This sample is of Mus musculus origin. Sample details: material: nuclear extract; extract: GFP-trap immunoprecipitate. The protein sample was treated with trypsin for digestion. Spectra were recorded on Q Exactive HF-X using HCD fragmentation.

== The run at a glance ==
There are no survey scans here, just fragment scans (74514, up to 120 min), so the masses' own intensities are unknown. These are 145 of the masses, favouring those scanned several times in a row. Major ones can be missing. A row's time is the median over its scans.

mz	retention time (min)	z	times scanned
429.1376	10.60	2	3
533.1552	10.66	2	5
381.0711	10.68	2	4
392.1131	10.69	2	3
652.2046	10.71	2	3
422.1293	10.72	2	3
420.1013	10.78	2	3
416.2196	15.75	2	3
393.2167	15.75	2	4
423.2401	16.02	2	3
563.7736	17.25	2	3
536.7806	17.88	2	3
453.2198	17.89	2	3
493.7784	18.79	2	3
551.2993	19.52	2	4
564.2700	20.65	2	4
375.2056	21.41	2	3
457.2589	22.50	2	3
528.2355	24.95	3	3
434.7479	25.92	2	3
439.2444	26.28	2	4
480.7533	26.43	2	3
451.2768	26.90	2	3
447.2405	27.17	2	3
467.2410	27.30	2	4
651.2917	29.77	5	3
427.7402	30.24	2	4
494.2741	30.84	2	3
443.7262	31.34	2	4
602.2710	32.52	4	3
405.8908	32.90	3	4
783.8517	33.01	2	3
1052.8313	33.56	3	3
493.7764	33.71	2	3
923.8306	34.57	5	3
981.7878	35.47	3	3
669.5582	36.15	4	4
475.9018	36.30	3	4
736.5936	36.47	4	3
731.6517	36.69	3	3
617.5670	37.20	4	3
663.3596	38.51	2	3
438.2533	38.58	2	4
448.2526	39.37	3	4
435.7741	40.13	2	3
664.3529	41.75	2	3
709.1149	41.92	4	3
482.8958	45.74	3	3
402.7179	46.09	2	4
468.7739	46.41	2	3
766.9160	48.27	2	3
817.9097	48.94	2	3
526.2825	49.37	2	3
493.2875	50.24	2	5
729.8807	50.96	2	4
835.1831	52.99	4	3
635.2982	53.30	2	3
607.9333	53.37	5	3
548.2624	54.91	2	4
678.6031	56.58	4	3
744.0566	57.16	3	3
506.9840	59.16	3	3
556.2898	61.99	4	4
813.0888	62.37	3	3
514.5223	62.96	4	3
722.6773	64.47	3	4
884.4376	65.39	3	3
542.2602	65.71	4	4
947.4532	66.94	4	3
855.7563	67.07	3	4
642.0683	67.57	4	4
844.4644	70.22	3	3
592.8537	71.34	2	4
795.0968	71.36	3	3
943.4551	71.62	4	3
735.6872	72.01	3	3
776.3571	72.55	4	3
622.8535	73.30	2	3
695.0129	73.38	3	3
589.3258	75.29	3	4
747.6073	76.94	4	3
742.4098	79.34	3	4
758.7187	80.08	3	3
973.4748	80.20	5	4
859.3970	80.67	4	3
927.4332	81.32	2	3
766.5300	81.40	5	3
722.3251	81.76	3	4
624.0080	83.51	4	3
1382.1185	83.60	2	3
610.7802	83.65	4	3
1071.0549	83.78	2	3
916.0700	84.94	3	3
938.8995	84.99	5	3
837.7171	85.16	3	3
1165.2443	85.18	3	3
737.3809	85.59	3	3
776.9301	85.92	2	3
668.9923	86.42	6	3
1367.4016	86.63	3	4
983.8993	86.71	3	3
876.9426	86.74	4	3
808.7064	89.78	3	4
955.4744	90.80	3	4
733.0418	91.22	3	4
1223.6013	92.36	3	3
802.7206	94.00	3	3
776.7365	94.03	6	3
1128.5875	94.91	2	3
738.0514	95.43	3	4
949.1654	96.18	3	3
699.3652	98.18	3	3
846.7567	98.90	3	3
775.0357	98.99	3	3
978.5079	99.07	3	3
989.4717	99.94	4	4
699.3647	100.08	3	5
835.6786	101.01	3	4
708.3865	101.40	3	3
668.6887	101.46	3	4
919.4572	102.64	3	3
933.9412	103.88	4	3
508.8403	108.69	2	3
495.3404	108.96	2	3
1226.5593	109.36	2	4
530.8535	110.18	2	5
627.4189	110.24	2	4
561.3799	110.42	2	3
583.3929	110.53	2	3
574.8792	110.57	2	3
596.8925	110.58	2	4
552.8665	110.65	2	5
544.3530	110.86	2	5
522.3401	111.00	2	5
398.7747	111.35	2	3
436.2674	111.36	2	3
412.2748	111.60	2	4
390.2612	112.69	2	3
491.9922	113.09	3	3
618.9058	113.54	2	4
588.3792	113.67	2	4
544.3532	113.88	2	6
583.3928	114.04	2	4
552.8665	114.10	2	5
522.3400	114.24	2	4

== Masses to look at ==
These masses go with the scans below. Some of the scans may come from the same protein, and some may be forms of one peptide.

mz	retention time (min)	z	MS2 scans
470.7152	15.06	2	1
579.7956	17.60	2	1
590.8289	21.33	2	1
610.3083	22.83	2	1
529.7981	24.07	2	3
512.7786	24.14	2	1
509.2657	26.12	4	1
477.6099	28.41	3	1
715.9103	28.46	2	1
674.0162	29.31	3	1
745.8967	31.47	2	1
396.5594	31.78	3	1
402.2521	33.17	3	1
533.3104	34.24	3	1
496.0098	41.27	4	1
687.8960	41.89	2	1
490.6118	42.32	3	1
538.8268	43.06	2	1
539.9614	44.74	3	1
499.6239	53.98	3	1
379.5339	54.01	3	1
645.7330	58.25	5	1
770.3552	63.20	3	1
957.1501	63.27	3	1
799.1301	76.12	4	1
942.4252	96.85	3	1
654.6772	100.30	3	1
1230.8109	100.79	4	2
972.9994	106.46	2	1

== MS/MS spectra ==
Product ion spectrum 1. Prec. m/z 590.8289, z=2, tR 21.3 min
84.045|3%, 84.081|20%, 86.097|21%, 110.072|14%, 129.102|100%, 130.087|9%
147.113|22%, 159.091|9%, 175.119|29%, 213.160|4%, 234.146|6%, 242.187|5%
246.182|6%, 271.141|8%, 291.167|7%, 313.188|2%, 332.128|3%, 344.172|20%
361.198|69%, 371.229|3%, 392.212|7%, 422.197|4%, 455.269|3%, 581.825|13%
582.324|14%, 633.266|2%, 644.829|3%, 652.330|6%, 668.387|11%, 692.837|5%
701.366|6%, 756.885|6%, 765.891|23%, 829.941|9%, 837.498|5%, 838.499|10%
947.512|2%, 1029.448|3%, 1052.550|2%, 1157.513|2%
Interpretation: RMLKPYTGSK (prob. 99%)
From: DNA mismatch repair protein Msh6 (Msh6, P54276)
Assigned peaks:
84.045|3% ?, 84.081|20% immonium K-NH3, 86.097|21% immonium L/I, 110.072|14% ?, 129.102|100% y1-H2O, 130.087|9% y1-NH3
147.113|22% y1, 159.091|9% ?, 175.119|29% ?, 213.160|4% ?, 234.146|6% y2, 242.187|5% ?
246.182|6% ?, 271.141|8% ?, 291.167|7% y3, 313.188|2% ?, 332.128|3% ?, 344.172|20% ?
361.198|69% ?, 371.229|3% ?, 392.212|7% y4, 422.197|4% ?, 455.269|3% ?, 581.825|13% precursor-H2O++
582.324|14% precursor-NH3++, 633.266|2% ?, 644.829|3% ?, 652.330|6% y6, 668.387|11% ?, 692.837|5% ?
701.366|6% ?, 756.885|6% ?, 765.891|23% ?, 829.941|9% ?, 837.498|5% ?, 838.499|10% ?
947.512|2% b8, 1029.448|3% ?, 1052.550|2% ?, 1157.513|2% ?

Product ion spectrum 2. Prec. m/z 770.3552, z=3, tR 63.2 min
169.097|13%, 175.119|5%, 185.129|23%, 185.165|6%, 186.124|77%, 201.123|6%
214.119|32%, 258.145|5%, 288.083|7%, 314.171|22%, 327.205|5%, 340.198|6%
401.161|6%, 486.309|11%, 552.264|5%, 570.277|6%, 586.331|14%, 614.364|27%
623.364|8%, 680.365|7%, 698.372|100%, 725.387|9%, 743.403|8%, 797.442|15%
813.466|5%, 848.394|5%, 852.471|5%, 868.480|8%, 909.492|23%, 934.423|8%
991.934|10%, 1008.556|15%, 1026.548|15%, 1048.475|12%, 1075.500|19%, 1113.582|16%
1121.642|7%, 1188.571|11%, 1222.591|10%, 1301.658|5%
Interpretation: NVIDGDLCEQFNSMEPNKQK (prob. 90%)
From: Splicing factor 3B subunit 3 (Sf3b3, Q921M3)
Assigned peaks:
169.097|13% ?, 175.119|5% ?, 185.129|23% ?, 185.165|6% ?, 186.124|77% a2, 201.123|6% ?
214.119|32% b2, 258.145|5% y2-NH3, 288.083|7% internal-DGD, 314.171|22% ?, 327.205|5% b3, 340.198|6% internal-PNK
401.161|6% ?, 486.309|11% ?, 552.264|5% ?, 570.277|6% ?, 586.331|14% ?, 614.364|27% y5
623.364|8% ?, 680.365|7% ?, 698.372|100% ?, 725.387|9% y6-H2O, 743.403|8% y6, 797.442|15% ?
813.466|5% ?, 848.394|5% y14++, 852.471|5% ?, 868.480|8% ?, 909.492|23% ?, 934.423|8% y16++
991.934|10% y17++, 1008.556|15% ?, 1026.548|15% ?, 1048.475|12% y18++, 1075.500|19% ?, 1113.582|16% ?
1121.642|7% ?, 1188.571|11% ?, 1222.591|10% y10, 1301.658|5% ?
Probable co-eluting peptide: SISFHPSGDFILVGTQHPTLR (3+), giving 175.12 is y1; 201.12 is b2; 623.36 is y5; 852.47 is y7; 909.49 is y8; 1008.56 is y9; 1121.64 is y10; 1188.57 is b11; 1301.66 is b12

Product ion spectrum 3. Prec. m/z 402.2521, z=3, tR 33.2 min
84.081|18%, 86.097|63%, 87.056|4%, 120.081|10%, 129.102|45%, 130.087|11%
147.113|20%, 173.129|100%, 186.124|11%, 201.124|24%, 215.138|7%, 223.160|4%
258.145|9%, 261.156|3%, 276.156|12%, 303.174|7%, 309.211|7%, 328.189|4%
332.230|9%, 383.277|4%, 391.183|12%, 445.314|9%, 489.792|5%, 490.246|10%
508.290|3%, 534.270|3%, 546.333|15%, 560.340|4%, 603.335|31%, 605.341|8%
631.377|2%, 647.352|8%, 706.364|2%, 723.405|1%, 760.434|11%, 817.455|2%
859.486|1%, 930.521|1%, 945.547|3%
Interpretation: LLRVYDLGKK (prob. 99%)
From: Splicing factor 3B subunit 3 (Sf3b3, Q921M3)
Assigned peaks:
84.081|18% immonium K-NH3, 86.097|63% immonium L/I, 87.056|4% ?, 120.081|10% ?, 129.102|45% y1-H2O, 130.087|11% y1-NH3
147.113|20% y1, 173.129|100% ?, 186.124|11% ?, 201.124|24% ?, 215.138|7% ?, 223.160|4% y4++
258.145|9% ?, 261.156|3% ?, 276.156|12% ?, 303.174|7% ?, 309.211|7% ?, 328.189|4% ?
332.230|9% y3, 383.277|4% b3, 391.183|12% ?, 445.314|9% y4, 489.792|5% y8++, 490.246|10% ?
508.290|3% ?, 534.270|3% internal-RVYD, 546.333|15% y9++, 560.340|4% y5, 603.335|31% ?, 605.341|8% ?
631.377|2% ?, 647.352|8% ?, 706.364|2% ?, 723.405|1% y6, 760.434|11% b6, 817.455|2% ?
859.486|1% ?, 930.521|1% ?, 945.547|3% ?

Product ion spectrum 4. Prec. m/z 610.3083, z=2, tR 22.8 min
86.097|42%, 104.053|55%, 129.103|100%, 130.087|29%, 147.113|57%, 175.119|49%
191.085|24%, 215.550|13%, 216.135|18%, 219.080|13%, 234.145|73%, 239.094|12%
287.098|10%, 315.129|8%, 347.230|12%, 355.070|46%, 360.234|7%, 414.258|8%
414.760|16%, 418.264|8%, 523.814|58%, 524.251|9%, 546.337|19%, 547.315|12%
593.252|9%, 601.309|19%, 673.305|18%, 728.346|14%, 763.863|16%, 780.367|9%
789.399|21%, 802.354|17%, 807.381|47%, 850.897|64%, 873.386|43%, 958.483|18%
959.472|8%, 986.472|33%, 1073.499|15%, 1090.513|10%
Interpretation: AMQRADEALSK (prob. 99%)
From: DNA mismatch repair protein Msh6 (Msh6, P54276)
Assigned peaks:
86.097|42% immonium L/I, 104.053|55% immonium M, 129.103|100% y1-H2O, 130.087|29% y1-NH3, 147.113|57% y1, 175.119|49% ?
191.085|24% ?, 215.550|13% ?, 216.135|18% y2-H2O, 219.080|13% ?, 234.145|73% y2, 239.094|12% ?
287.098|10% ?, 315.129|8% ?, 347.230|12% y3, 355.070|46% ?, 360.234|7% ?, 414.258|8% ?
414.760|16% ?, 418.264|8% y4, 523.814|58% ?, 524.251|9% ?, 546.337|19% ?, 547.315|12% y5
593.252|9% ?, 601.309|19% precursor-H2O++, 673.305|18% b6, 728.346|14% ?, 763.863|16% ?, 780.367|9% ?
789.399|21% ?, 802.354|17% b7, 807.381|47% ?, 850.897|64% ?, 873.386|43% b8, 958.483|18% a9
959.472|8% ?, 986.472|33% b9, 1073.499|15% b10, 1090.513|10% ?

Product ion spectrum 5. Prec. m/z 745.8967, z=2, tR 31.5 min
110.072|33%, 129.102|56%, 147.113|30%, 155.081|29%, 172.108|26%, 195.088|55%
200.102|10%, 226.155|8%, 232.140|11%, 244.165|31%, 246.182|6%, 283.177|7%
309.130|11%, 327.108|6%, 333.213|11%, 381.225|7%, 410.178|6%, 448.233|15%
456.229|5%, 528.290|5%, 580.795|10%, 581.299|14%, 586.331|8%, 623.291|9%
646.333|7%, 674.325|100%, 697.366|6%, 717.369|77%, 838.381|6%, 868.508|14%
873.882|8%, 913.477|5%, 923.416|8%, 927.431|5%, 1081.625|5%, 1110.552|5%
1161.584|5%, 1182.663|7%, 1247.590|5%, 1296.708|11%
Interpretation: GHNTNVGAIVFHPK (prob. 99%)
From: U4/U6 small nuclear ribonucleoprotein Prp4 (Prpf4, Q9DAW6)
Assigned peaks:
110.072|33% immonium H, 129.102|56% y1-H2O, 147.113|30% y1, 155.081|29% ?, 172.108|26% ?, 195.088|55% b2
200.102|10% ?, 226.155|8% y2-H2O, 232.140|11% ?, 244.165|31% y2, 246.182|6% ?, 283.177|7% ?
309.130|11% b3, 327.108|6% ?, 333.213|11% ?, 381.225|7% y3, 410.178|6% b4, 448.233|15% ?
456.229|5% ?, 528.290|5% y4, 580.795|10% ?, 581.299|14% ?, 586.331|8% ?, 623.291|9% b6
646.333|7% ?, 674.325|100% ?, 697.366|6% ?, 717.369|77% ?, 838.381|6% ?, 868.508|14% y8
873.882|8% ?, 913.477|5% ?, 923.416|8% ?, 927.431|5% ?, 1081.625|5% y10, 1110.552|5% ?
1161.584|5% ?, 1182.663|7% y11, 1247.590|5% ?, 1296.708|11% y12

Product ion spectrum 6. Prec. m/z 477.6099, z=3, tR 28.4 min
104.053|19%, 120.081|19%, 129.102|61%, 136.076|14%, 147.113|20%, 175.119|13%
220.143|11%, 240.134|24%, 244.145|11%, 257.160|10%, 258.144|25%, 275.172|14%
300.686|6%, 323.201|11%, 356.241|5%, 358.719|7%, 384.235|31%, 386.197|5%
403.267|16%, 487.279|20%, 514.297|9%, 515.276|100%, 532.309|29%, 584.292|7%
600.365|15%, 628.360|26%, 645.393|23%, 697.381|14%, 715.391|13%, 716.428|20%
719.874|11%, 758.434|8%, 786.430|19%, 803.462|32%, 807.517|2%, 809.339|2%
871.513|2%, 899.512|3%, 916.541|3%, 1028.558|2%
Interpretation: GRAVMISAIEKQK (prob. 99%)
From: Splicing factor 3B subunit 3 (Sf3b3, Q921M3)
Assigned peaks:
104.053|19% immonium M, 120.081|19% ?, 129.102|61% y1-H2O, 136.076|14% ?, 147.113|20% y1, 175.119|13% ?
220.143|11% ?, 240.134|24% ?, 244.145|11% ?, 257.160|10% y2-H2O, 258.144|25% b5++, 275.172|14% y2
300.686|6% ?, 323.201|11% y5++, 356.241|5% a4, 358.719|7% y6++, 384.235|31% b4, 386.197|5% ?
403.267|16% y3, 487.279|20% a5, 514.297|9% y4-H2O, 515.276|100% b5, 532.309|29% y4, 584.292|7% ?
600.365|15% a6, 628.360|26% b6, 645.393|23% y5, 697.381|14% b7-H2O, 715.391|13% b7, 716.428|20% y6
719.874|11% ?, 758.434|8% a8, 786.430|19% b8, 803.462|32% y7, 807.517|2% ?, 809.339|2% ?
871.513|2% a9, 899.512|3% b9, 916.541|3% y8, 1028.558|2% b10

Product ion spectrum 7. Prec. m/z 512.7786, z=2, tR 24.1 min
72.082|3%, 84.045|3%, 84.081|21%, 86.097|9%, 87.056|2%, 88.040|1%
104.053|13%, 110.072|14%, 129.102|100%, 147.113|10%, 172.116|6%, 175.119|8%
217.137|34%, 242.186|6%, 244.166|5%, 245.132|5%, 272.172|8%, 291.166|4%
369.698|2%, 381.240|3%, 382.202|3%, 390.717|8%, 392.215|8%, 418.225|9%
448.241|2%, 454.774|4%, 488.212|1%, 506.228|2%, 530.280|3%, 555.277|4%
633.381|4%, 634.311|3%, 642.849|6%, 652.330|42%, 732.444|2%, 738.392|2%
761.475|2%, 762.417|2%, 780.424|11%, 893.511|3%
Relative to scan 1, the neutral mass is about 156.10 Da lighter. Shared peaks include scan 1's y1, y3, y4 and y6.
Interpretation: MLKPYTGSK (prob. 99%)
From: DNA mismatch repair protein Msh6 (Msh6, P54276)
Assigned peaks:
72.082|3% ?, 84.045|3% ?, 84.081|21% immonium K-NH3, 86.097|9% immonium L/I, 87.056|2% ?, 88.040|1% ?
104.053|13% immonium M, 110.072|14% ?, 129.102|100% y1-H2O, 147.113|10% y1, 172.116|6% ?, 175.119|8% ?
217.137|34% a2, 242.186|6% internal-LK, 244.166|5% ?, 245.132|5% b2, 272.172|8% ?, 291.166|4% y3
369.698|2% ?, 381.240|3% ?, 382.202|3% y7-NH3++, 390.717|8% y7++, 392.215|8% y4, 418.225|9% ?
448.241|2% ?, 454.774|4% ?, 488.212|1% ?, 506.228|2% internal-PYTGS, 530.280|3% ?, 555.277|4% y5
633.381|4% ?, 634.311|3% ?, 642.849|6% ?, 652.330|42% y6, 732.444|2% ?, 738.392|2% ?
761.475|2% ?, 762.417|2% y7-H2O, 780.424|11% y7, 893.511|3% y8

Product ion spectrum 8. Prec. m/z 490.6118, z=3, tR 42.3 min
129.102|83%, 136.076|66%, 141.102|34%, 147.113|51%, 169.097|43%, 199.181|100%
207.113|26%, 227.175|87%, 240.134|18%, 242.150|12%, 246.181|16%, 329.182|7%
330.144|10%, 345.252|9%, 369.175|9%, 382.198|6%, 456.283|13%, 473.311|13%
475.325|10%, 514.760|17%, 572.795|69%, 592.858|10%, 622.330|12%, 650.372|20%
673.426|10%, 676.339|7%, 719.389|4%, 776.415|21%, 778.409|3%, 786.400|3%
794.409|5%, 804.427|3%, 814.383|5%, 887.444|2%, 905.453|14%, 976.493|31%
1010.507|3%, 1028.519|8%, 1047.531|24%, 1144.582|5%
Interpretation: LLVPAAEGEDSLKK (prob. 99%)
From: KH domain-containing RNA-binding protein QKI (Qki, Q9QYS9)
Assigned peaks:
129.102|83% y1-H2O, 136.076|66% ?, 141.102|34% internal-PA-CO, 147.113|51% y1, 169.097|43% internal-PA, 199.181|100% a2
207.113|26% ?, 227.175|87% b2, 240.134|18% internal-PAA, 242.150|12% ?, 246.181|16% ?, 329.182|7% ?
330.144|10% ?, 345.252|9% ?, 369.175|9% internal-PAAE, 382.198|6% y11+++, 456.283|13% ?, 473.311|13% ?
475.325|10% y4, 514.760|17% ?, 572.795|69% y11++, 592.858|10% ?, 622.330|12% y12++, 650.372|20% ?
673.426|10% ?, 676.339|7% ?, 719.389|4% y6, 776.415|21% y7, 778.409|3% ?, 786.400|3% ?
794.409|5% ?, 804.427|3% ?, 814.383|5% ?, 887.444|2% y8-H2O, 905.453|14% y8, 976.493|31% y9
1010.507|3% ?, 1028.519|8% ?, 1047.531|24% y10, 1144.582|5% y11

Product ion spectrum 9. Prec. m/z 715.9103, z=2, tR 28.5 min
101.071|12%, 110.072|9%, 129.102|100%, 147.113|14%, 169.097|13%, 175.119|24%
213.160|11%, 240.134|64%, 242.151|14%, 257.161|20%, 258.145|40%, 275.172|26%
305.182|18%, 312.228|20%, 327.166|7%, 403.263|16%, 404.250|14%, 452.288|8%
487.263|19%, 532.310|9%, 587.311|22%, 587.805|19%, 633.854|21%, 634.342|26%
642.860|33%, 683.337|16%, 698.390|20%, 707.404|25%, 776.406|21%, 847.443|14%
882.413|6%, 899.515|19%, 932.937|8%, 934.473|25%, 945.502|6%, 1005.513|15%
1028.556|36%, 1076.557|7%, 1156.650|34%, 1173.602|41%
Same neutral mass as scan 6, at another charge and at about the same time. Shared peaks include that scan's b9, b10, y1, y2, y3 and y4.
Interpretation: GRAVMISAIEKQK (prob. 90%)
From: Splicing factor 3B subunit 3 (Sf3b3, Q921M3)
Assigned peaks:
101.071|12% immonium Q, 110.072|9% ?, 129.102|100% y1-H2O, 147.113|14% y1, 169.097|13% ?, 175.119|24% ?
213.160|11% ?, 240.134|64% ?, 242.151|14% ?, 257.161|20% y2-H2O, 258.145|40% y2-NH3, 275.172|26% y2
305.182|18% ?, 312.228|20% ?, 327.166|7% ?, 403.263|16% y3, 404.250|14% ?, 452.288|8% ?
487.263|19% ?, 532.310|9% y4, 587.311|22% ?, 587.805|19% ?, 633.854|21% b12-H2O++, 634.342|26% b12-NH3++
642.860|33% b12++, 683.337|16% ?, 698.390|20% ?, 707.404|25% precursor-NH3++, 776.406|21% ?, 847.443|14% ?
882.413|6% ?, 899.515|19% b9, 932.937|8% ?, 934.473|25% ?, 945.502|6% ?, 1005.513|15% ?
1028.556|36% b10, 1076.557|7% ?, 1156.650|34% b11, 1173.602|41% ?
Probable co-eluting peptide: KEPAASAAAFPSQR (2+), giving 175.12 is y1; 487.26 is y4; 776.41 is y7; 847.44 is y8; 934.47 is y9; 1005.51 is y10; 1076.56 is y11; 1173.60 is y12

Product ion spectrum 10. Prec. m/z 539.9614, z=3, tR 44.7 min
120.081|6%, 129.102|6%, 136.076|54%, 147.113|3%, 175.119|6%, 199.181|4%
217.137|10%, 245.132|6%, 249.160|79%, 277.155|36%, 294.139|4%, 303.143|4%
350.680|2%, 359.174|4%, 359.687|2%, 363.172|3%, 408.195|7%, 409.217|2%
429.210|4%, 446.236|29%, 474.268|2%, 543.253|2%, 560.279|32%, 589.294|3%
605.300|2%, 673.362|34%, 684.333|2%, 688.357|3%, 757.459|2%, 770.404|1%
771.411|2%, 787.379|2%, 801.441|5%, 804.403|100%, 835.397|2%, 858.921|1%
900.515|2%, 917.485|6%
Interpretation: HATAHSLVLVDELGR (prob. 90%)
From: DNA mismatch repair protein Msh6 (Msh6, P54276)
Assigned peaks:
120.081|6% ?, 129.102|6% ?, 136.076|54% ?, 147.113|3% ?, 175.119|6% y1, 199.181|4% ?
217.137|10% ?, 245.132|6% ?, 249.160|79% ?, 277.155|36% ?, 294.139|4% b6-H2O++, 303.143|4% b6++
350.680|2% b7-H2O++, 359.174|4% ?, 359.687|2% b7++, 363.172|3% ?, 408.195|7% ?, 409.217|2% b8++
429.210|4% ?, 446.236|29% ?, 474.268|2% y4, 543.253|2% ?, 560.279|32% ?, 589.294|3% y5
605.300|2% ?, 673.362|34% ?, 684.333|2% ?, 688.357|3% y6, 757.459|2% ?, 770.404|1% ?
771.411|2% ?, 787.379|2% ?, 801.441|5% y7, 804.403|100% ?, 835.397|2% ?, 858.921|1% ?
900.515|2% y8, 917.485|6% ?
Probable co-eluting peptide: YIMLNPSSR (2+), giving 277.16 is b2; 408.20 is b3; 446.24 is y4; 560.28 is y5; 673.36 is y6; 804.40 is y7; 917.49 is y8

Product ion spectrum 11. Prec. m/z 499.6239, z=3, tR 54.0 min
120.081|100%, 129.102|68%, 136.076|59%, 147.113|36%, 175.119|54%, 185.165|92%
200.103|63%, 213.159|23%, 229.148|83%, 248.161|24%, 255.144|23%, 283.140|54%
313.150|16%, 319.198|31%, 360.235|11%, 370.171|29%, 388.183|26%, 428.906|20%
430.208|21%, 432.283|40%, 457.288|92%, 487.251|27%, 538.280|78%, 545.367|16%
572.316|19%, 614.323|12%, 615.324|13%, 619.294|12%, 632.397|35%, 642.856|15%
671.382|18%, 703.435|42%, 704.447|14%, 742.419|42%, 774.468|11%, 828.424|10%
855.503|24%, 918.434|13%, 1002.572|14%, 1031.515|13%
Interpretation: IVPGQFLAVDPKGR (prob. 99%)
From: Splicing factor 3B subunit 3 (Sf3b3, Q921M3)
Assigned peaks:
120.081|100% immonium F, 129.102|68% ?, 136.076|59% ?, 147.113|36% ?, 175.119|54% y1, 185.165|92% a2
200.103|63% ?, 213.159|23% b2, 229.148|83% y4++, 248.161|24% ?, 255.144|23% ?, 283.140|54% internal-PGQ
313.150|16% ?, 319.198|31% ?, 360.235|11% y3, 370.171|29% ?, 388.183|26% ?, 428.906|20% y12+++
430.208|21% internal-PGQF, 432.283|40% ?, 457.288|92% y4, 487.251|27% ?, 538.280|78% ?, 545.367|16% ?
572.316|19% y5, 614.323|12% ?, 615.324|13% ?, 619.294|12% ?, 632.397|35% ?, 642.856|15% y12++
671.382|18% y6, 703.435|42% ?, 704.447|14% ?, 742.419|42% y7, 774.468|11% ?, 828.424|10% ?
855.503|24% y8, 918.434|13% ?, 1002.572|14% y9, 1031.515|13% ?

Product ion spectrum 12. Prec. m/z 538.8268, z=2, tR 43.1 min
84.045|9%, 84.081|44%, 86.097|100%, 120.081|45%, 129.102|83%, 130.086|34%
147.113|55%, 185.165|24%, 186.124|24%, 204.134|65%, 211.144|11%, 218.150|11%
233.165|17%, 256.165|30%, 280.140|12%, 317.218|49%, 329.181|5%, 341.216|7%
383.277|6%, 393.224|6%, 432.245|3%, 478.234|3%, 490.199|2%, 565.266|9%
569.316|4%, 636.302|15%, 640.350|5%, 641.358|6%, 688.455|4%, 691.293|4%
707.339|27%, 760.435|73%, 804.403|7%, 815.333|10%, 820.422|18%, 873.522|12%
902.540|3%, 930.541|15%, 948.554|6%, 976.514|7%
Against scan 3, the neutral mass is about 128.10 Da lighter. Shared peaks include scan 3's b3, b6 and y1. Moved by the same mass: that scan's y3 to 204.13 (y2 here), y4 to 317.22 (y3 here), y5 to 432.25 (y4 here).
Interpretation: LLRVYDLGK (prob. 99%)
From: Splicing factor 3B subunit 3 (Sf3b3, Q921M3)
Assigned peaks:
84.045|9% ?, 84.081|44% immonium K-NH3, 86.097|100% immonium L/I, 120.081|45% ?, 129.102|83% y1-H2O, 130.086|34% y1-NH3
147.113|55% y1, 185.165|24% ?, 186.124|24% y2-H2O, 204.134|65% y2, 211.144|11% ?, 218.150|11% ?
233.165|17% b4-NH3++, 256.165|30% ?, 280.140|12% ?, 317.218|49% y3, 329.181|5% ?, 341.216|7% ?
383.277|6% b3, 393.224|6% ?, 432.245|3% y4, 478.234|3% ?, 490.199|2% ?, 565.266|9% ?
569.316|4% ?, 636.302|15% ?, 640.350|5% ?, 641.358|6% ?, 688.455|4% ?, 691.293|4% ?
707.339|27% ?, 760.435|73% b6, 804.403|7% ?, 815.333|10% ?, 820.422|18% ?, 873.522|12% b7
902.540|3% a8, 930.541|15% b8, 948.554|6% ?, 976.514|7% ?

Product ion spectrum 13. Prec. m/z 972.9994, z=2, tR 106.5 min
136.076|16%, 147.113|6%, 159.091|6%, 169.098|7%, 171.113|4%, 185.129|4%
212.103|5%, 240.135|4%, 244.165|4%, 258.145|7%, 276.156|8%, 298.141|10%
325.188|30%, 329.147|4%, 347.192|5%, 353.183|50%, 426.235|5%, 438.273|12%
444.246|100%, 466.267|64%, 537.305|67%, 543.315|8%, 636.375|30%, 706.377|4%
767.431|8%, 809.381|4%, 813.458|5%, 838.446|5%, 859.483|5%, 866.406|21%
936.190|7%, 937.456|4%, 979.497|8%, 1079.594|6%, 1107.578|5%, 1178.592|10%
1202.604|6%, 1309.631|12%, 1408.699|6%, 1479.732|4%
Interpretation: [-17.0265]-QAGLLAVMAQLGCYVPAEK (prob. 99%)
From: DNA mismatch repair protein Msh6 (Msh6, P54276)
Assigned peaks:
136.076|16% immonium Y, 147.113|6% y1, 159.091|6% ?, 169.098|7% internal-PA, 171.113|4% internal-GL, 185.129|4% internal-LA
212.103|5% a3, 240.135|4% ?, 244.165|4% ?, 258.145|7% y2-H2O, 276.156|8% y2, 298.141|10% internal-PAE
325.188|30% a4, 329.147|4% ?, 347.192|5% y3, 353.183|50% b4, 426.235|5% y4-H2O, 438.273|12% a5
444.246|100% y4, 466.267|64% b5, 537.305|67% b6, 543.315|8% y5, 636.375|30% b7, 706.377|4% y6
767.431|8% ?, 809.381|4% y7, 813.458|5% ?, 838.446|5% b9, 859.483|5% ?, 866.406|21% y8
936.190|7% ?, 937.456|4% ?, 979.497|8% y9, 1079.594|6% b11, 1107.578|5% ?, 1178.592|10% y11
1202.604|6% ?, 1309.631|12% y12, 1408.699|6% y13, 1479.732|4% y14

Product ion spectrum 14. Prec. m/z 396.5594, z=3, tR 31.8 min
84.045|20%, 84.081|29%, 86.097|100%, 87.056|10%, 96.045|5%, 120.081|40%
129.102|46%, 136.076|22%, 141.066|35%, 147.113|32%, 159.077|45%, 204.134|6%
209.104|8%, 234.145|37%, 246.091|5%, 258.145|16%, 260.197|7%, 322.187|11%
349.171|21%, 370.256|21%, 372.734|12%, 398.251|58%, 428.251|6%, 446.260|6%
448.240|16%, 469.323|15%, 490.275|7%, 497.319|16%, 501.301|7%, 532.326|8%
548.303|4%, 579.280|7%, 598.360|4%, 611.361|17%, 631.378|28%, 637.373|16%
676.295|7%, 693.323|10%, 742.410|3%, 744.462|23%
Interpretation: GESGILGKEGLK (prob. 99%)
From: U4/U6 small nuclear ribonucleoprotein Prp4 (Prpf4, Q9DAW6)
Assigned peaks:
84.045|20% immonium E-H2O, 84.081|29% immonium K-NH3, 86.097|100% immonium L/I, 87.056|10% ?, 96.045|5% ?, 120.081|40% ?
129.102|46% y1-H2O, 136.076|22% ?, 141.066|35% ?, 147.113|32% y1, 159.077|45% a2, 204.134|6% ?
209.104|8% ?, 234.145|37% ?, 246.091|5% ?, 258.145|16% internal-SGI, 260.197|7% y2, 322.187|11% ?
349.171|21% ?, 370.256|21% ?, 372.734|12% y7++, 398.251|58% ?, 428.251|6% y4-H2O, 446.260|6% y4
448.240|16% ?, 469.323|15% ?, 490.275|7% ?, 497.319|16% ?, 501.301|7% y10++, 532.326|8% ?
548.303|4% ?, 579.280|7% ?, 598.360|4% ?, 611.361|17% ?, 631.378|28% y6, 637.373|16% ?
676.295|7% ?, 693.323|10% ?, 742.410|3% b8, 744.462|23% y7
Probable co-eluting peptide: RGLAVNMVDSK (3+), giving 234.15 is y2; 349.17 is y3; 398.25 is b4; 448.24 is y4; 497.32 is b5; 579.28 is y5; 611.36 is b6; 693.32 is y6

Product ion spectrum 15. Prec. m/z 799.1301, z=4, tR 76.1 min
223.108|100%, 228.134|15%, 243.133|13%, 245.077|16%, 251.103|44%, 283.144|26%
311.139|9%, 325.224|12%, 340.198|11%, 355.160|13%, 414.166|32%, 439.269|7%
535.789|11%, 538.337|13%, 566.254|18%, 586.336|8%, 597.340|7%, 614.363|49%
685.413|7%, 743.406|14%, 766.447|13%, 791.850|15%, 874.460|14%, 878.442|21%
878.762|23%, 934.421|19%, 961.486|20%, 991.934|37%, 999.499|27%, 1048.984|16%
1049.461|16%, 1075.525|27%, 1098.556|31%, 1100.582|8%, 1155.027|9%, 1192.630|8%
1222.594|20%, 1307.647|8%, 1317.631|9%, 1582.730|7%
Compared with scan 2, the neutral mass is about 884.45 Da heavier. Shared peaks include that scan's y5, y6, y10, y16++ and y17++. Moved by the same mass: that scan's b2 to 1098.56 (b9 here).
Interpretation: SYYFPVKNVIDGDLCEQFNSMEPNKQK (prob. 99%)
From: Splicing factor 3B subunit 3 (Sf3b3, Q921M3)
Assigned peaks:
223.108|100% a2, 228.134|15% ?, 243.133|13% ?, 245.077|16% ?, 251.103|44% b2, 283.144|26% internal-YF-CO
311.139|9% internal-YF, 325.224|12% internal-PVK, 340.198|11% internal-PNK, 355.160|13% ?, 414.166|32% b3, 439.269|7% internal-PVKN
535.789|11% ?, 538.337|13% internal-PVKNV, 566.254|18% ?, 586.336|8% ?, 597.340|7% y5-NH3, 614.363|49% y5
685.413|7% ?, 743.406|14% y6, 766.447|13% ?, 791.850|15% y13++, 874.460|14% y7, 878.442|21% y23+++
878.762|23% ?, 934.421|19% y16++, 961.486|20% y8, 991.934|37% y17++, 999.499|27% b8, 1048.984|16% ?
1049.461|16% ?, 1075.525|27% y9, 1098.556|31% b9, 1100.582|8% ?, 1155.027|9% y20++, 1192.630|8% ?
1222.594|20% y10, 1307.647|8% ?, 1317.631|9% ?, 1582.730|7% y13

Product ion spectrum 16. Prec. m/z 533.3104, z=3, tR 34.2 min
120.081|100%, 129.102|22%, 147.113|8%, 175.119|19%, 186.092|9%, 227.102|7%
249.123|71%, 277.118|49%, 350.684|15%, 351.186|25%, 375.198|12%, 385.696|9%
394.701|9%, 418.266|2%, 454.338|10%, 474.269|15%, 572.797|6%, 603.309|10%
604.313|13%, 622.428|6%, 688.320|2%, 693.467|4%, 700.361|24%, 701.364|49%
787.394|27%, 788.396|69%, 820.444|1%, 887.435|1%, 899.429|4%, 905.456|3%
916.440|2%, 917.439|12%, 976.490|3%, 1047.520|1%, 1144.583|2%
Relative to scan 8, this peptide measures about 128.10 Da heavier. Recurring here: scan 8's y1, y8, y9, y11 and y11++.
Interpretation: KLLVPAAEGEDSLKK (prob. 90%)
From: KH domain-containing RNA-binding protein QKI (Qki, Q9QYS9)
Assigned peaks:
120.081|100% ?, 129.102|22% y1-H2O, 147.113|8% y1, 175.119|19% ?, 186.092|9% ?, 227.102|7% ?
249.123|71% ?, 277.118|49% ?, 350.684|15% ?, 351.186|25% ?, 375.198|12% ?, 385.696|9% ?
394.701|9% ?, 418.266|2% ?, 454.338|10% b4, 474.269|15% ?, 572.797|6% y11++, 603.309|10% ?
604.313|13% ?, 622.428|6% b6, 688.320|2% ?, 693.467|4% b7, 700.361|24% ?, 701.364|49% ?
787.394|27% ?, 788.396|69% ?, 820.444|1% ?, 887.435|1% ?, 899.429|4% ?, 905.456|3% y8
916.440|2% ?, 917.439|12% ?, 976.490|3% y9, 1047.520|1% ?, 1144.583|2% y11
Probable co-eluting peptide: FESPEVAER (2+), giving 175.12 is y1; 277.12 is b2; 375.20 is y3; 474.27 is y4; 603.31 is y5; 700.36 is y6; 787.39 is y7; 916.44 is y8

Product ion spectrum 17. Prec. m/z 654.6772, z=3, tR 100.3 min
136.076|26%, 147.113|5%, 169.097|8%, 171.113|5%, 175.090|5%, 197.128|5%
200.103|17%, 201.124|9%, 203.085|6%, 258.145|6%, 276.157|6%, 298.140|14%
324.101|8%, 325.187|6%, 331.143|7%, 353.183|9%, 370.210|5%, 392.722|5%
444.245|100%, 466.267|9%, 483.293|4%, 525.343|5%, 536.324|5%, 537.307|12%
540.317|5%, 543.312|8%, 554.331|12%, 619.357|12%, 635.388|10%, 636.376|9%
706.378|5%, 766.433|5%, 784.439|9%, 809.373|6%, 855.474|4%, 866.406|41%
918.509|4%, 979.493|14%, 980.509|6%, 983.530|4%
Against scan 13, the neutral mass is about 17.03 Da heavier. Shared peaks include that scan's y1, y2, y4, y5, y6, y8 and y9. Moved by the same mass: that scan's b4 to 370.21, b5 to 483.29, b6 to 554.33, b9 to 855.47.
Interpretation: QAGLLAVMAQLGCYVPAEK (prob. 99%)
From: DNA mismatch repair protein Msh6 (Msh6, P54276)
Assigned peaks:
136.076|26% immonium Y, 147.113|5% y1, 169.097|8% internal-PA, 171.113|5% internal-GL, 175.090|5% internal-MA-CO, 197.128|5% internal-VP
200.103|17% b2, 201.124|9% ?, 203.085|6% internal-MA, 258.145|6% y2-H2O, 276.157|6% y2, 298.140|14% internal-PAE
324.101|8% internal-GCY, 325.187|6% ?, 331.143|7% internal-MAQ, 353.183|9% b4-NH3, 370.210|5% b4, 392.722|5% ?
444.245|100% y4, 466.267|9% b5-NH3, 483.293|4% b5, 525.343|5% ?, 536.324|5% b6-H2O, 537.307|12% b6-NH3
540.317|5% ?, 543.312|8% y5, 554.331|12% b6, 619.357|12% ?, 635.388|10% b7-H2O, 636.376|9% b7-NH3
706.378|5% y6, 766.433|5% b8-H2O, 784.439|9% b8, 809.373|6% ?, 855.474|4% b9, 866.406|41% y8
918.509|4% ?, 979.493|14% y9, 980.509|6% ?, 983.530|4% b10

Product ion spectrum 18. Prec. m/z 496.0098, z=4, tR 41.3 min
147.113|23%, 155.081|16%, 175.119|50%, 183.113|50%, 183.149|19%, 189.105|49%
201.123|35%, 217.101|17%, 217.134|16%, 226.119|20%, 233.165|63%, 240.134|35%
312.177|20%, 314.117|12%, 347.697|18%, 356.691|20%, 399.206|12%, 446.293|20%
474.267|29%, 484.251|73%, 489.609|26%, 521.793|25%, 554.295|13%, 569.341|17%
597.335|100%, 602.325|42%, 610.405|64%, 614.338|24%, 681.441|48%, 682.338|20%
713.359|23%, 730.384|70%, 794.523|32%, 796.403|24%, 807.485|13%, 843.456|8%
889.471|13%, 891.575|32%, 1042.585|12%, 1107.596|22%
Interpretation: EVCLATEKPTINGEAIHR (prob. 60%)
From: DNA mismatch repair protein Msh6 (Msh6, P54276), if the peptide is right
Assigned peaks:
147.113|23% ?, 155.081|16% ?, 175.119|50% y1, 183.113|50% ?, 183.149|19% ?, 189.105|49% ?
201.123|35% a2, 217.101|17% ?, 217.134|16% ?, 226.119|20% ?, 233.165|63% ?, 240.134|35% ?
312.177|20% y2, 314.117|12% b3-H2O, 347.697|18% ?, 356.691|20% ?, 399.206|12% ?, 446.293|20% ?
474.267|29% ?, 484.251|73% ?, 489.609|26% ?, 521.793|25% ?, 554.295|13% y10++, 569.341|17% ?
597.335|100% ?, 602.325|42% ?, 610.405|64% ?, 614.338|24% ?, 681.441|48% ?, 682.338|20% ?
713.359|23% ?, 730.384|70% ?, 794.523|32% ?, 796.403|24% y7, 807.485|13% ?, 843.456|8% ?
889.471|13% ?, 891.575|32% ?, 1042.585|12% ?, 1107.596|22% y10
Probable co-eluting peptide: RTPELPLAPRPLK (3+), giving 147.11 is y1; 484.25 is b4; 597.34 is b5; 610.41 is y5; 681.44 is y6; 794.52 is y7; 891.58 is y8

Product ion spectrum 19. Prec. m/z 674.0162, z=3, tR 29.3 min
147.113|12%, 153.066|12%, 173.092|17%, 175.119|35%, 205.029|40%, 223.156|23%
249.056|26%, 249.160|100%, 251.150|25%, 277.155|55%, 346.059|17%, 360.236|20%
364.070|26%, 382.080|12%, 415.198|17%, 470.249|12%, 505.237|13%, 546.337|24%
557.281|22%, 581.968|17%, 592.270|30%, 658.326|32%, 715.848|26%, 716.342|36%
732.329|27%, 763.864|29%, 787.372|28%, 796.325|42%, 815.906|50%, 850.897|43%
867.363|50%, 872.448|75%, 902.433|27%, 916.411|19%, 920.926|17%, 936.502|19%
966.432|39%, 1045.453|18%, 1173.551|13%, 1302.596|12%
Interpretation: YLLSLKEKEEETSGHTR (prob. 99%)
From: DNA mismatch repair protein Msh6 (Msh6, P54276)
Assigned peaks:
147.113|12% ?, 153.066|12% ?, 173.092|17% ?, 175.119|35% y1, 205.029|40% ?, 223.156|23% ?
249.056|26% ?, 249.160|100% a2, 251.150|25% ?, 277.155|55% b2, 346.059|17% ?, 360.236|20% ?
364.070|26% ?, 382.080|12% ?, 415.198|17% ?, 470.249|12% y4, 505.237|13% ?, 546.337|24% ?
557.281|22% y5, 581.968|17% y15+++, 592.270|30% ?, 658.326|32% y6, 715.848|26% y12++, 716.342|36% ?
732.329|27% ?, 763.864|29% ?, 787.372|28% y7, 796.325|42% ?, 815.906|50% y14++, 850.897|43% ?
867.363|50% ?, 872.448|75% y15++, 902.433|27% ?, 916.411|19% y8, 920.926|17% ?, 936.502|19% ?
966.432|39% ?, 1045.453|18% y9, 1173.551|13% y10, 1302.596|12% y11

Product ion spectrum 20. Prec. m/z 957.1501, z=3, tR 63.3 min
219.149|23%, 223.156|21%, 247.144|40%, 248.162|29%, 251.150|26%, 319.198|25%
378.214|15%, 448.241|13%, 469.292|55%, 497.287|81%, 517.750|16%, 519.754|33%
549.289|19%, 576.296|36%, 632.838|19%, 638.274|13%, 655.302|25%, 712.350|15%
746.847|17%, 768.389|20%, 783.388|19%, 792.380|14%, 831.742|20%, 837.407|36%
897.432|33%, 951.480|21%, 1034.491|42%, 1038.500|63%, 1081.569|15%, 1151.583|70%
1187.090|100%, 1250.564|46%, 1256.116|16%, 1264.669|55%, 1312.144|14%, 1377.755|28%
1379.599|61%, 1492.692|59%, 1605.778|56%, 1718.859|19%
Interpretation: FVIHPESNNLIIIETDHNAYTEATK (prob. 99%)
From: Splicing factor 3B subunit 3 (Sf3b3, Q921M3)
Assigned peaks:
219.149|23% a2, 223.156|21% internal-IH-CO, 247.144|40% b2, 248.162|29% y2, 251.150|26% internal-IH, 319.198|25% y3
378.214|15% ?, 448.241|13% y4, 469.292|55% a4, 497.287|81% b4, 517.750|16% y9++, 519.754|33% b9++
549.289|19% y5, 576.296|36% b10++, 632.838|19% b11++, 638.274|13% ?, 655.302|25% internal-PESNNL, 712.350|15% y6
746.847|17% y13++, 768.389|20% ?, 783.388|19% y7, 792.380|14% ?, 831.742|20% ?, 837.407|36% y22+++
897.432|33% y8, 951.480|21% precursor-NH3+++, 1034.491|42% y9, 1038.500|63% b9, 1081.569|15% ?, 1151.583|70% b10
1187.090|100% y21++, 1250.564|46% y11, 1256.116|16% ?, 1264.669|55% b11, 1312.144|14% y23++, 1377.755|28% b12
1379.599|61% y12, 1492.692|59% y13, 1605.778|56% y14, 1718.859|19% y15

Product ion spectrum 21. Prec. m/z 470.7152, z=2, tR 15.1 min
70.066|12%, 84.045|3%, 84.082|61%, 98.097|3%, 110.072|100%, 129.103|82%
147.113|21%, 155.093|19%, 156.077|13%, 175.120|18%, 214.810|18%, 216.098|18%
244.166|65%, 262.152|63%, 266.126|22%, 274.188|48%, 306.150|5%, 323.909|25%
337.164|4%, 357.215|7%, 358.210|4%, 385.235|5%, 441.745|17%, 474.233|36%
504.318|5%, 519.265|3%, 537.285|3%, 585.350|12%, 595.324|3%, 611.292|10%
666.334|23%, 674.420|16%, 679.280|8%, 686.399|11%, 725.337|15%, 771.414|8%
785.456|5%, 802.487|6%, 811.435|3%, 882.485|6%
Interpretation: SQNHPDSR (prob. 99%)
From: DNA mismatch repair protein Msh6 (Msh6, P54276)
Assigned peaks:
70.066|12% immonium P, 84.045|3% immonium Q-NH3, 84.082|61% ?, 98.097|3% ?, 110.072|100% immonium H, 129.103|82% ?
147.113|21% ?, 155.093|19% ?, 156.077|13% ?, 175.120|18% y1, 214.810|18% ?, 216.098|18% b2
244.166|65% ?, 262.152|63% y2, 266.126|22% ?, 274.188|48% ?, 306.150|5% y5++, 323.909|25% ?
337.164|4% ?, 357.215|7% ?, 358.210|4% ?, 385.235|5% ?, 441.745|17% ?, 474.233|36% y4
504.318|5% ?, 519.265|3% ?, 537.285|3% ?, 585.350|12% ?, 595.324|3% ?, 611.292|10% y5
666.334|23% ?, 674.420|16% ?, 679.280|8% b6, 686.399|11% ?, 725.337|15% y6, 771.414|8% ?
785.456|5% ?, 802.487|6% ?, 811.435|3% ?, 882.485|6% ?

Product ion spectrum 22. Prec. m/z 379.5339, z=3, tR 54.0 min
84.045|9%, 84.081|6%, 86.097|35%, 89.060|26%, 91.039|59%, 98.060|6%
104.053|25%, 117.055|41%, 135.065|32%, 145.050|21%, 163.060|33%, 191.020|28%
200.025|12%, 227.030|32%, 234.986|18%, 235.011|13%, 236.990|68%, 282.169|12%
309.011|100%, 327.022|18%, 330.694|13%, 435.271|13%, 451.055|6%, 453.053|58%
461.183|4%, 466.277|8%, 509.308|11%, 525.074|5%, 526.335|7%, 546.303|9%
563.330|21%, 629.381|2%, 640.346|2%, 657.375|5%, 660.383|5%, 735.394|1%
Interpretation: MNQSLQLFR (prob. 90%)
From: DNA mismatch repair protein Msh6 (Msh6, P54276)
Assigned peaks:
84.045|9% immonium Q-NH3, 84.081|6% ?, 86.097|35% immonium L/I, 89.060|26% ?, 91.039|59% ?, 98.060|6% ?
104.053|25% immonium M, 117.055|41% ?, 135.065|32% ?, 145.050|21% ?, 163.060|33% ?, 191.020|28% ?
200.025|12% ?, 227.030|32% ?, 234.986|18% ?, 235.011|13% ?, 236.990|68% ?, 282.169|12% y4++
309.011|100% ?, 327.022|18% ?, 330.694|13% ?, 435.271|13% y3, 451.055|6% ?, 453.053|58% ?
461.183|4% b4, 466.277|8% ?, 509.308|11% ?, 525.074|5% ?, 526.335|7% ?, 546.303|9% y4-NH3
563.330|21% y4, 629.381|2% ?, 640.346|2% ?, 657.375|5% ?, 660.383|5% ?, 735.394|1% ?

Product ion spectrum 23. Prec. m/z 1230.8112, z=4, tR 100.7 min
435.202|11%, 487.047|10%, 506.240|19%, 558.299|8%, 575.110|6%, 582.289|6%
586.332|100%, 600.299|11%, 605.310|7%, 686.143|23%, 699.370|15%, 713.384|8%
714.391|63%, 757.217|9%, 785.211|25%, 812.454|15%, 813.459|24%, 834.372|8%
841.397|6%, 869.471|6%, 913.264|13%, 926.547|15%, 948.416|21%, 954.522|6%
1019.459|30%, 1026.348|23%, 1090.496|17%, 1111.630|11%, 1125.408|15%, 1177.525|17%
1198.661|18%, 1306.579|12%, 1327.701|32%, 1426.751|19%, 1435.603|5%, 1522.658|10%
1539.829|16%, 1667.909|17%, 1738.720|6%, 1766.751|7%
Interpretation: [+42.0106]-MASNWRASASWYSHPVYARYWQHYHHAMLWMQGHQNAYR (prob. 60%)
From: Gem-associated protein 8 (Gemin8, Q8BHE1), if the peptide is right
Assigned peaks:
435.202|11% ?, 487.047|10% ?, 506.240|19% y4-NH3, 558.299|8% ?, 575.110|6% ?, 582.289|6% ?
586.332|100% ?, 600.299|11% ?, 605.310|7% ?, 686.143|23% ?, 699.370|15% ?, 713.384|8% ?
714.391|63% ?, 757.217|9% ?, 785.211|25% ?, 812.454|15% ?, 813.459|24% ?, 834.372|8% ?
841.397|6% ?, 869.471|6% ?, 913.264|13% ?, 926.547|15% ?, 948.416|21% ?, 954.522|6% ?
1019.459|30% ?, 1026.348|23% ?, 1090.496|17% y17++, 1111.630|11% ?, 1125.408|15% ?, 1177.525|17% ?
1198.661|18% ?, 1306.579|12% ?, 1327.701|32% ?, 1426.751|19% ?, 1435.603|5% b12-H2O, 1522.658|10% b13-H2O
1539.829|16% ?, 1667.909|17% ?, 1738.720|6% ?, 1766.751|7% ?

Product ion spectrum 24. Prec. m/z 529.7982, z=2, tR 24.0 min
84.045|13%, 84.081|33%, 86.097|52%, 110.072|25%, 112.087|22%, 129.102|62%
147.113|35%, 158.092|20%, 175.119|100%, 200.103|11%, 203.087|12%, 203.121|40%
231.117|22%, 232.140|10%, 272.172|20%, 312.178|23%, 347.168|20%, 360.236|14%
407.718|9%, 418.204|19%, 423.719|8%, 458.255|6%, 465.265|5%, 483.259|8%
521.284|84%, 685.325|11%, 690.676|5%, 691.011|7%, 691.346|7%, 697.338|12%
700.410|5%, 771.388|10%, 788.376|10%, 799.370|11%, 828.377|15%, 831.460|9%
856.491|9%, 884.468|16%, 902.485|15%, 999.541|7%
Interpretation: RAMVAQGGLR (prob. 99%)
From: DNA mismatch repair protein Msh6 (Msh6, P54276)
Assigned peaks:
84.045|13% immonium Q-NH3, 84.081|33% ?, 86.097|52% immonium L/I, 110.072|25% ?, 112.087|22% immonium R-NH3, 129.102|62% ?
147.113|35% ?, 158.092|20% y1-NH3, 175.119|100% y1, 200.103|11% internal-AQ, 203.087|12% internal-AM, 203.121|40% internal-MV-CO
231.117|22% internal-MV, 232.140|10% ?, 272.172|20% ?, 312.178|23% ?, 347.168|20% ?, 360.236|14% ?
407.718|9% y8-NH3++, 418.204|19% ?, 423.719|8% ?, 458.255|6% b4, 465.265|5% ?, 483.259|8% ?
521.284|84% precursor-NH3++, 685.325|11% ?, 690.676|5% ?, 691.011|7% ?, 691.346|7% ?, 697.338|12% b7-NH3
700.410|5% y7, 771.388|10% b8, 788.376|10% ?, 799.370|11% ?, 828.377|15% ?, 831.460|9% y8
856.491|9% ?, 884.468|16% b9, 902.485|15% y9, 999.541|7% ?

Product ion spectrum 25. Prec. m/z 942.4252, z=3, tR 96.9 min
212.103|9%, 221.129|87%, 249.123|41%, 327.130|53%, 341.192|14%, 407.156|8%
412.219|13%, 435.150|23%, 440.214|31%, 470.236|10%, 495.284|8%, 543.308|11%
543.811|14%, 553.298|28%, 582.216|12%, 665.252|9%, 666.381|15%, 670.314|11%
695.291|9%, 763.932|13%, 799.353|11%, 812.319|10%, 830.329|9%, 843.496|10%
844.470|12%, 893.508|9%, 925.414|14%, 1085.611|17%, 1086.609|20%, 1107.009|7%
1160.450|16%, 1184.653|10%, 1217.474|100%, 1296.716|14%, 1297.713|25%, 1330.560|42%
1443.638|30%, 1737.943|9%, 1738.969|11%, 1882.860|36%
Interpretation: TFFGDDFIPNDILIGCEEEAEEHGK (prob. 90%)
From: DNA mismatch repair protein Msh6 (Msh6, P54276)
Assigned peaks:
212.103|9% internal-PN, 221.129|87% a2, 249.123|41% b2, 327.130|53% internal-PND, 341.192|14% y3, 407.156|8% ?
412.219|13% ?, 435.150|23% internal-FGDD, 440.214|31% internal-IPND, 470.236|10% y4, 495.284|8% ?, 543.308|11% ?
543.811|14% ?, 553.298|28% internal-PNDIL, 582.216|12% ?, 665.252|9% b6-H2O, 666.381|15% internal-PNDILI, 670.314|11% y6
695.291|9% ?, 763.932|13% ?, 799.353|11% y7, 812.319|10% b7-H2O, 830.329|9% b7, 843.496|10% ?
844.470|12% ?, 893.508|9% ?, 925.414|14% b8-H2O, 1085.611|17% ?, 1086.609|20% ?, 1107.009|7% ?
1160.450|16% y10, 1184.653|10% ?, 1217.474|100% y11, 1296.716|14% ?, 1297.713|25% ?, 1330.560|42% y12
1443.638|30% y13, 1737.943|9% ?, 1738.969|11% ?, 1882.860|36% y17

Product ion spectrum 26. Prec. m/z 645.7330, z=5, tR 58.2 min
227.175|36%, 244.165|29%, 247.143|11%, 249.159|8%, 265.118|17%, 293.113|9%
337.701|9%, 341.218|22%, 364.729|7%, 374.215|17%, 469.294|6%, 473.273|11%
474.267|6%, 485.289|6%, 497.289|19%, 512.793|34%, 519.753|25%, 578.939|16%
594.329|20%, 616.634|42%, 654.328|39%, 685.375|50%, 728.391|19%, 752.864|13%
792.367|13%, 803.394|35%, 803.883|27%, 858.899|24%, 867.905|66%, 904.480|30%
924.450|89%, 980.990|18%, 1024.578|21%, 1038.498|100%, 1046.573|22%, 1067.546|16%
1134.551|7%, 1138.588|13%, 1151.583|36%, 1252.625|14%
Compared with scan 20, the neutral mass is about 355.20 Da heavier. Recurring here: scan 20's b2, b4, b9, b9++ and b10. Shifted by that mass: that scan's y5 to 904.48 (y8 here), y6 to 1067.55 (y9 here), y7 to 1138.59 (y10 here), y8 to 1252.63 (y11 here).
Interpretation: FVIHPESNNLIIIETDHNAYTEATKAQR (prob. 99%)
From: Splicing factor 3B subunit 3 (Sf3b3, Q921M3)
Assigned peaks:
227.175|36% internal-LI, 244.165|29% ?, 247.143|11% b2, 249.159|8% ?, 265.118|17% internal-YT, 293.113|9% ?
337.701|9% y6++, 341.218|22% internal-NLI, 364.729|7% ?, 374.215|17% y3, 469.294|6% a4, 473.273|11% ?
474.267|6% ?, 485.289|6% ?, 497.289|19% b4, 512.793|34% ?, 519.753|25% b9++, 578.939|16% y15+++
594.329|20% ?, 616.634|42% y16+++, 654.328|39% y17+++, 685.375|50% ?, 728.391|19% ?, 752.864|13% y13++
792.367|13% ?, 803.394|35% ?, 803.883|27% ?, 858.899|24% y15-H2O++, 867.905|66% y15++, 904.480|30% y8
924.450|89% b8, 980.990|18% y17++, 1024.578|21% ?, 1038.498|100% b9, 1046.573|22% ?, 1067.546|16% y9
1134.551|7% b10-NH3, 1138.588|13% y10, 1151.583|36% b10, 1252.625|14% y11

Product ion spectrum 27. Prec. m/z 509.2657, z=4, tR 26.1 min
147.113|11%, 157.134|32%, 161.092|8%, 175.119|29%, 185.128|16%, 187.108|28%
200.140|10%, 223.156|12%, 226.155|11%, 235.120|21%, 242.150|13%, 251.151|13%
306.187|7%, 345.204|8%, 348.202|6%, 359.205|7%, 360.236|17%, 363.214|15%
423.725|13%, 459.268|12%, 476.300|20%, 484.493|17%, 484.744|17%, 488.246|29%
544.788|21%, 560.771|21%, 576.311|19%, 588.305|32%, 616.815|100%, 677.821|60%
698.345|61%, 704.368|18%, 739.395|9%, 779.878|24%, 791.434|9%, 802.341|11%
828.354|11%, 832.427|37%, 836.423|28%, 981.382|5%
Interpretation: KPHIYYGSLEEKERER (prob. 99%)
From: U4/U6 small nuclear ribonucleoprotein Prp4 (Prpf4, Q9DAW6)
Assigned peaks:
147.113|11% ?, 157.134|32% ?, 161.092|8% ?, 175.119|29% y1, 185.128|16% ?, 187.108|28% ?
200.140|10% ?, 223.156|12% internal-HI-CO, 226.155|11% b2, 235.120|21% internal-PH, 242.150|13% ?, 251.151|13% internal-HI
306.187|7% ?, 345.204|8% b3-H2O, 348.202|6% internal-PHI, 359.205|7% y5++, 360.236|17% ?, 363.214|15% b3
423.725|13% y6++, 459.268|12% b4-NH3, 476.300|20% b4, 484.493|17% ?, 484.744|17% ?, 488.246|29% y7++
544.788|21% y8++, 560.771|21% ?, 576.311|19% ?, 588.305|32% y9++, 616.815|100% y10++, 677.821|60% ?
698.345|61% y11++, 704.368|18% ?, 739.395|9% ?, 779.878|24% y12++, 791.434|9% ?, 802.341|11% ?
828.354|11% ?, 832.427|37% ?, 836.423|28% y13++, 981.382|5% ?

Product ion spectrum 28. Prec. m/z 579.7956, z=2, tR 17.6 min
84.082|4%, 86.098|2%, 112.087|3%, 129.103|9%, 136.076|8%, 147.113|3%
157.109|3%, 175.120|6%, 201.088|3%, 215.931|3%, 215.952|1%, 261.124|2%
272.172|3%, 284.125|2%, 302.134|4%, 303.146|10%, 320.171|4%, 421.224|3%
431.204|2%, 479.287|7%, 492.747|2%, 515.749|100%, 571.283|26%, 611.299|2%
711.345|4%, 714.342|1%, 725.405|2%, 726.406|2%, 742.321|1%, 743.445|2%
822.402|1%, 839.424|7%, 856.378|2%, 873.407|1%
Interpretation: YRQYMNRK (prob. 99%)
From: U4/U6.U5 small nuclear ribonucleoprotein 27 kDa protein (Snrnp27, Q8K194)
Assigned peaks:
84.082|4% immonium K-NH3, 86.098|2% ?, 112.087|3% immonium R-NH3, 129.103|9% y1-H2O, 136.076|8% immonium Y, 147.113|3% y1
157.109|3% ?, 175.120|6% ?, 201.088|3% ?, 215.931|3% ?, 215.952|1% ?, 261.124|2% ?
272.172|3% ?, 284.125|2% ?, 302.134|4% ?, 303.146|10% b2-NH3, 320.171|4% b2, 421.224|3% ?
431.204|2% b3-NH3, 479.287|7% ?, 492.747|2% ?, 515.749|100% ?, 571.283|26% precursor-NH3++, 611.299|2% b4
711.345|4% ?, 714.342|1% a5, 725.405|2% ?, 726.406|2% ?, 742.321|1% b5, 743.445|2% ?
822.402|1% y6-NH3, 839.424|7% y6, 856.378|2% b6, 873.407|1% ?

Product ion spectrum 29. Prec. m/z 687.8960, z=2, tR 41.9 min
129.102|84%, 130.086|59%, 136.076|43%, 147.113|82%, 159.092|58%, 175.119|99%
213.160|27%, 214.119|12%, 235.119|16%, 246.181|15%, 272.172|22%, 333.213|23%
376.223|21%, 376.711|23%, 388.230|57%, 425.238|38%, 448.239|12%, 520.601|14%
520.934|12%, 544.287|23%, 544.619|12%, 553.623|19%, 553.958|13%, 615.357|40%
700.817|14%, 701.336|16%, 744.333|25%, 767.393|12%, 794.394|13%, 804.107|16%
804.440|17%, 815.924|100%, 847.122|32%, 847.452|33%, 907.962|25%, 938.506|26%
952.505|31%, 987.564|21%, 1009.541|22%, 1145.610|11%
Interpretation: LVYILNRDAAAR (prob. 90%)
From: Splicing factor 3B subunit 3 (Sf3b3, Q921M3)
Assigned peaks:
129.102|84% ?, 130.086|59% ?, 136.076|43% immonium Y, 147.113|82% ?, 159.092|58% ?, 175.119|99% y1
213.160|27% b2, 214.119|12% internal-AAA, 235.119|16% ?, 246.181|15% ?, 272.172|22% ?, 333.213|23% ?
376.223|21% b3, 376.711|23% ?, 388.230|57% y4, 425.238|38% ?, 448.239|12% ?, 520.601|14% ?
520.934|12% ?, 544.287|23% ?, 544.619|12% ?, 553.623|19% ?, 553.958|13% ?, 615.357|40% ?
700.817|14% ?, 701.336|16% ?, 744.333|25% ?, 767.393|12% ?, 794.394|13% ?, 804.107|16% ?
804.440|17% ?, 815.924|100% ?, 847.122|32% ?, 847.452|33% ?, 907.962|25% ?, 938.506|26% ?
952.505|31% ?, 987.564|21% b8, 1009.541|22% ?, 1145.610|11% y10-NH3

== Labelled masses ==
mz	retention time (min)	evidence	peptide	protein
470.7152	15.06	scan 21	SQNHPDSR	Msh6
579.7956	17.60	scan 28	YRQYMNRK	Snrnp27
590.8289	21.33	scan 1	RMLKPYTGSK	Msh6
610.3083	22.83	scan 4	AMQRADEALSK	Msh6
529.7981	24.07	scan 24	RAMVAQGGLR	Msh6
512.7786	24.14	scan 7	MLKPYTGSK	Msh6
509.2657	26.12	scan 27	KPHIYYGSLEEKERER	Prpf4
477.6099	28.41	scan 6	GRAVMISAIEKQK	Sf3b3
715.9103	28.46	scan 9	GRAVMISAIEKQK	Sf3b3
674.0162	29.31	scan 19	YLLSLKEKEEETSGHTR	Msh6
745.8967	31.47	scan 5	GHNTNVGAIVFHPK	Prpf4
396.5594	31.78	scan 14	GESGILGKEGLK	Prpf4
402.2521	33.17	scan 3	LLRVYDLGKK	Sf3b3
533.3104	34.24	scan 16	KLLVPAAEGEDSLKK	Qki
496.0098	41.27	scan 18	EVCLATEKPTINGEAIHR (uncertain)	Msh6, if the peptide is right
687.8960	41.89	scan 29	LVYILNRDAAAR	Sf3b3
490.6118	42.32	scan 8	LLVPAAEGEDSLKK	Qki
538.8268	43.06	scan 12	LLRVYDLGK	Sf3b3
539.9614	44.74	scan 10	HATAHSLVLVDELGR	Msh6
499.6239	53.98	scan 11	IVPGQFLAVDPKGR	Sf3b3
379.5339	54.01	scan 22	MNQSLQLFR	Msh6
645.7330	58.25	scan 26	FVIHPESNNLIIIETDHNAYTEATKAQR	Sf3b3
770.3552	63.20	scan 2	NVIDGDLCEQFNSMEPNKQK	Sf3b3
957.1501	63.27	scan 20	FVIHPESNNLIIIETDHNAYTEATK	Sf3b3
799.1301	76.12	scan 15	SYYFPVKNVIDGDLCEQFNSMEPNKQK	Sf3b3
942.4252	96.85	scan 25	TFFGDDFIPNDILIGCEEEAEEHGK	Msh6
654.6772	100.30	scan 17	QAGLLAVMAQLGCYVPAEK	Msh6
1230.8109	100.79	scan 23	[+42.0106]-MASNWRASASWYSHPVYARYWQHYHHAMLWMQGHQNAYR (uncertain)	Gemin8, if the peptide is right
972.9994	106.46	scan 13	[-17.0265]-QAGLLAVMAQLGCYVPAEK	Msh6

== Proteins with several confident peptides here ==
- Scans 1, 4, 7, 10, 13, 17, 19, 21, 22, 24 and 25: 10 peptides of DNA mismatch repair protein Msh6 (Msh6, P54276). These scans cover residues 146-155, 175-185, 302-311, 537-553, 831-838, 1100-1124, 1144-1162, 1201-1215 and 1324-1332 of its 1358 residues. Scan 18 may belong here too.
- Scans 2, 3, 6, 9, 11, 12, 15, 20, 26 and 29: 9 peptides of Splicing factor 3B subunit 3 (Sf3b3, Q921M3). These scans cover residues 115-151, 788-815, 966-975 and 1165-1191 of its 1217 residues.
- Scans 5, 14 and 27: 3 peptides of U4/U6 small nuclear ribonucleoprotein Prp4 (Prpf4, Q9DAW6). These scans cover residues 26-41, 45-56 and 270-283 of its 521 residues.
- Scans 8 and 16: 2 peptides of KH domain-containing RNA-binding protein QKI (Qki, Q9QYS9). These scans cover residues 177-191 of its 341 residues.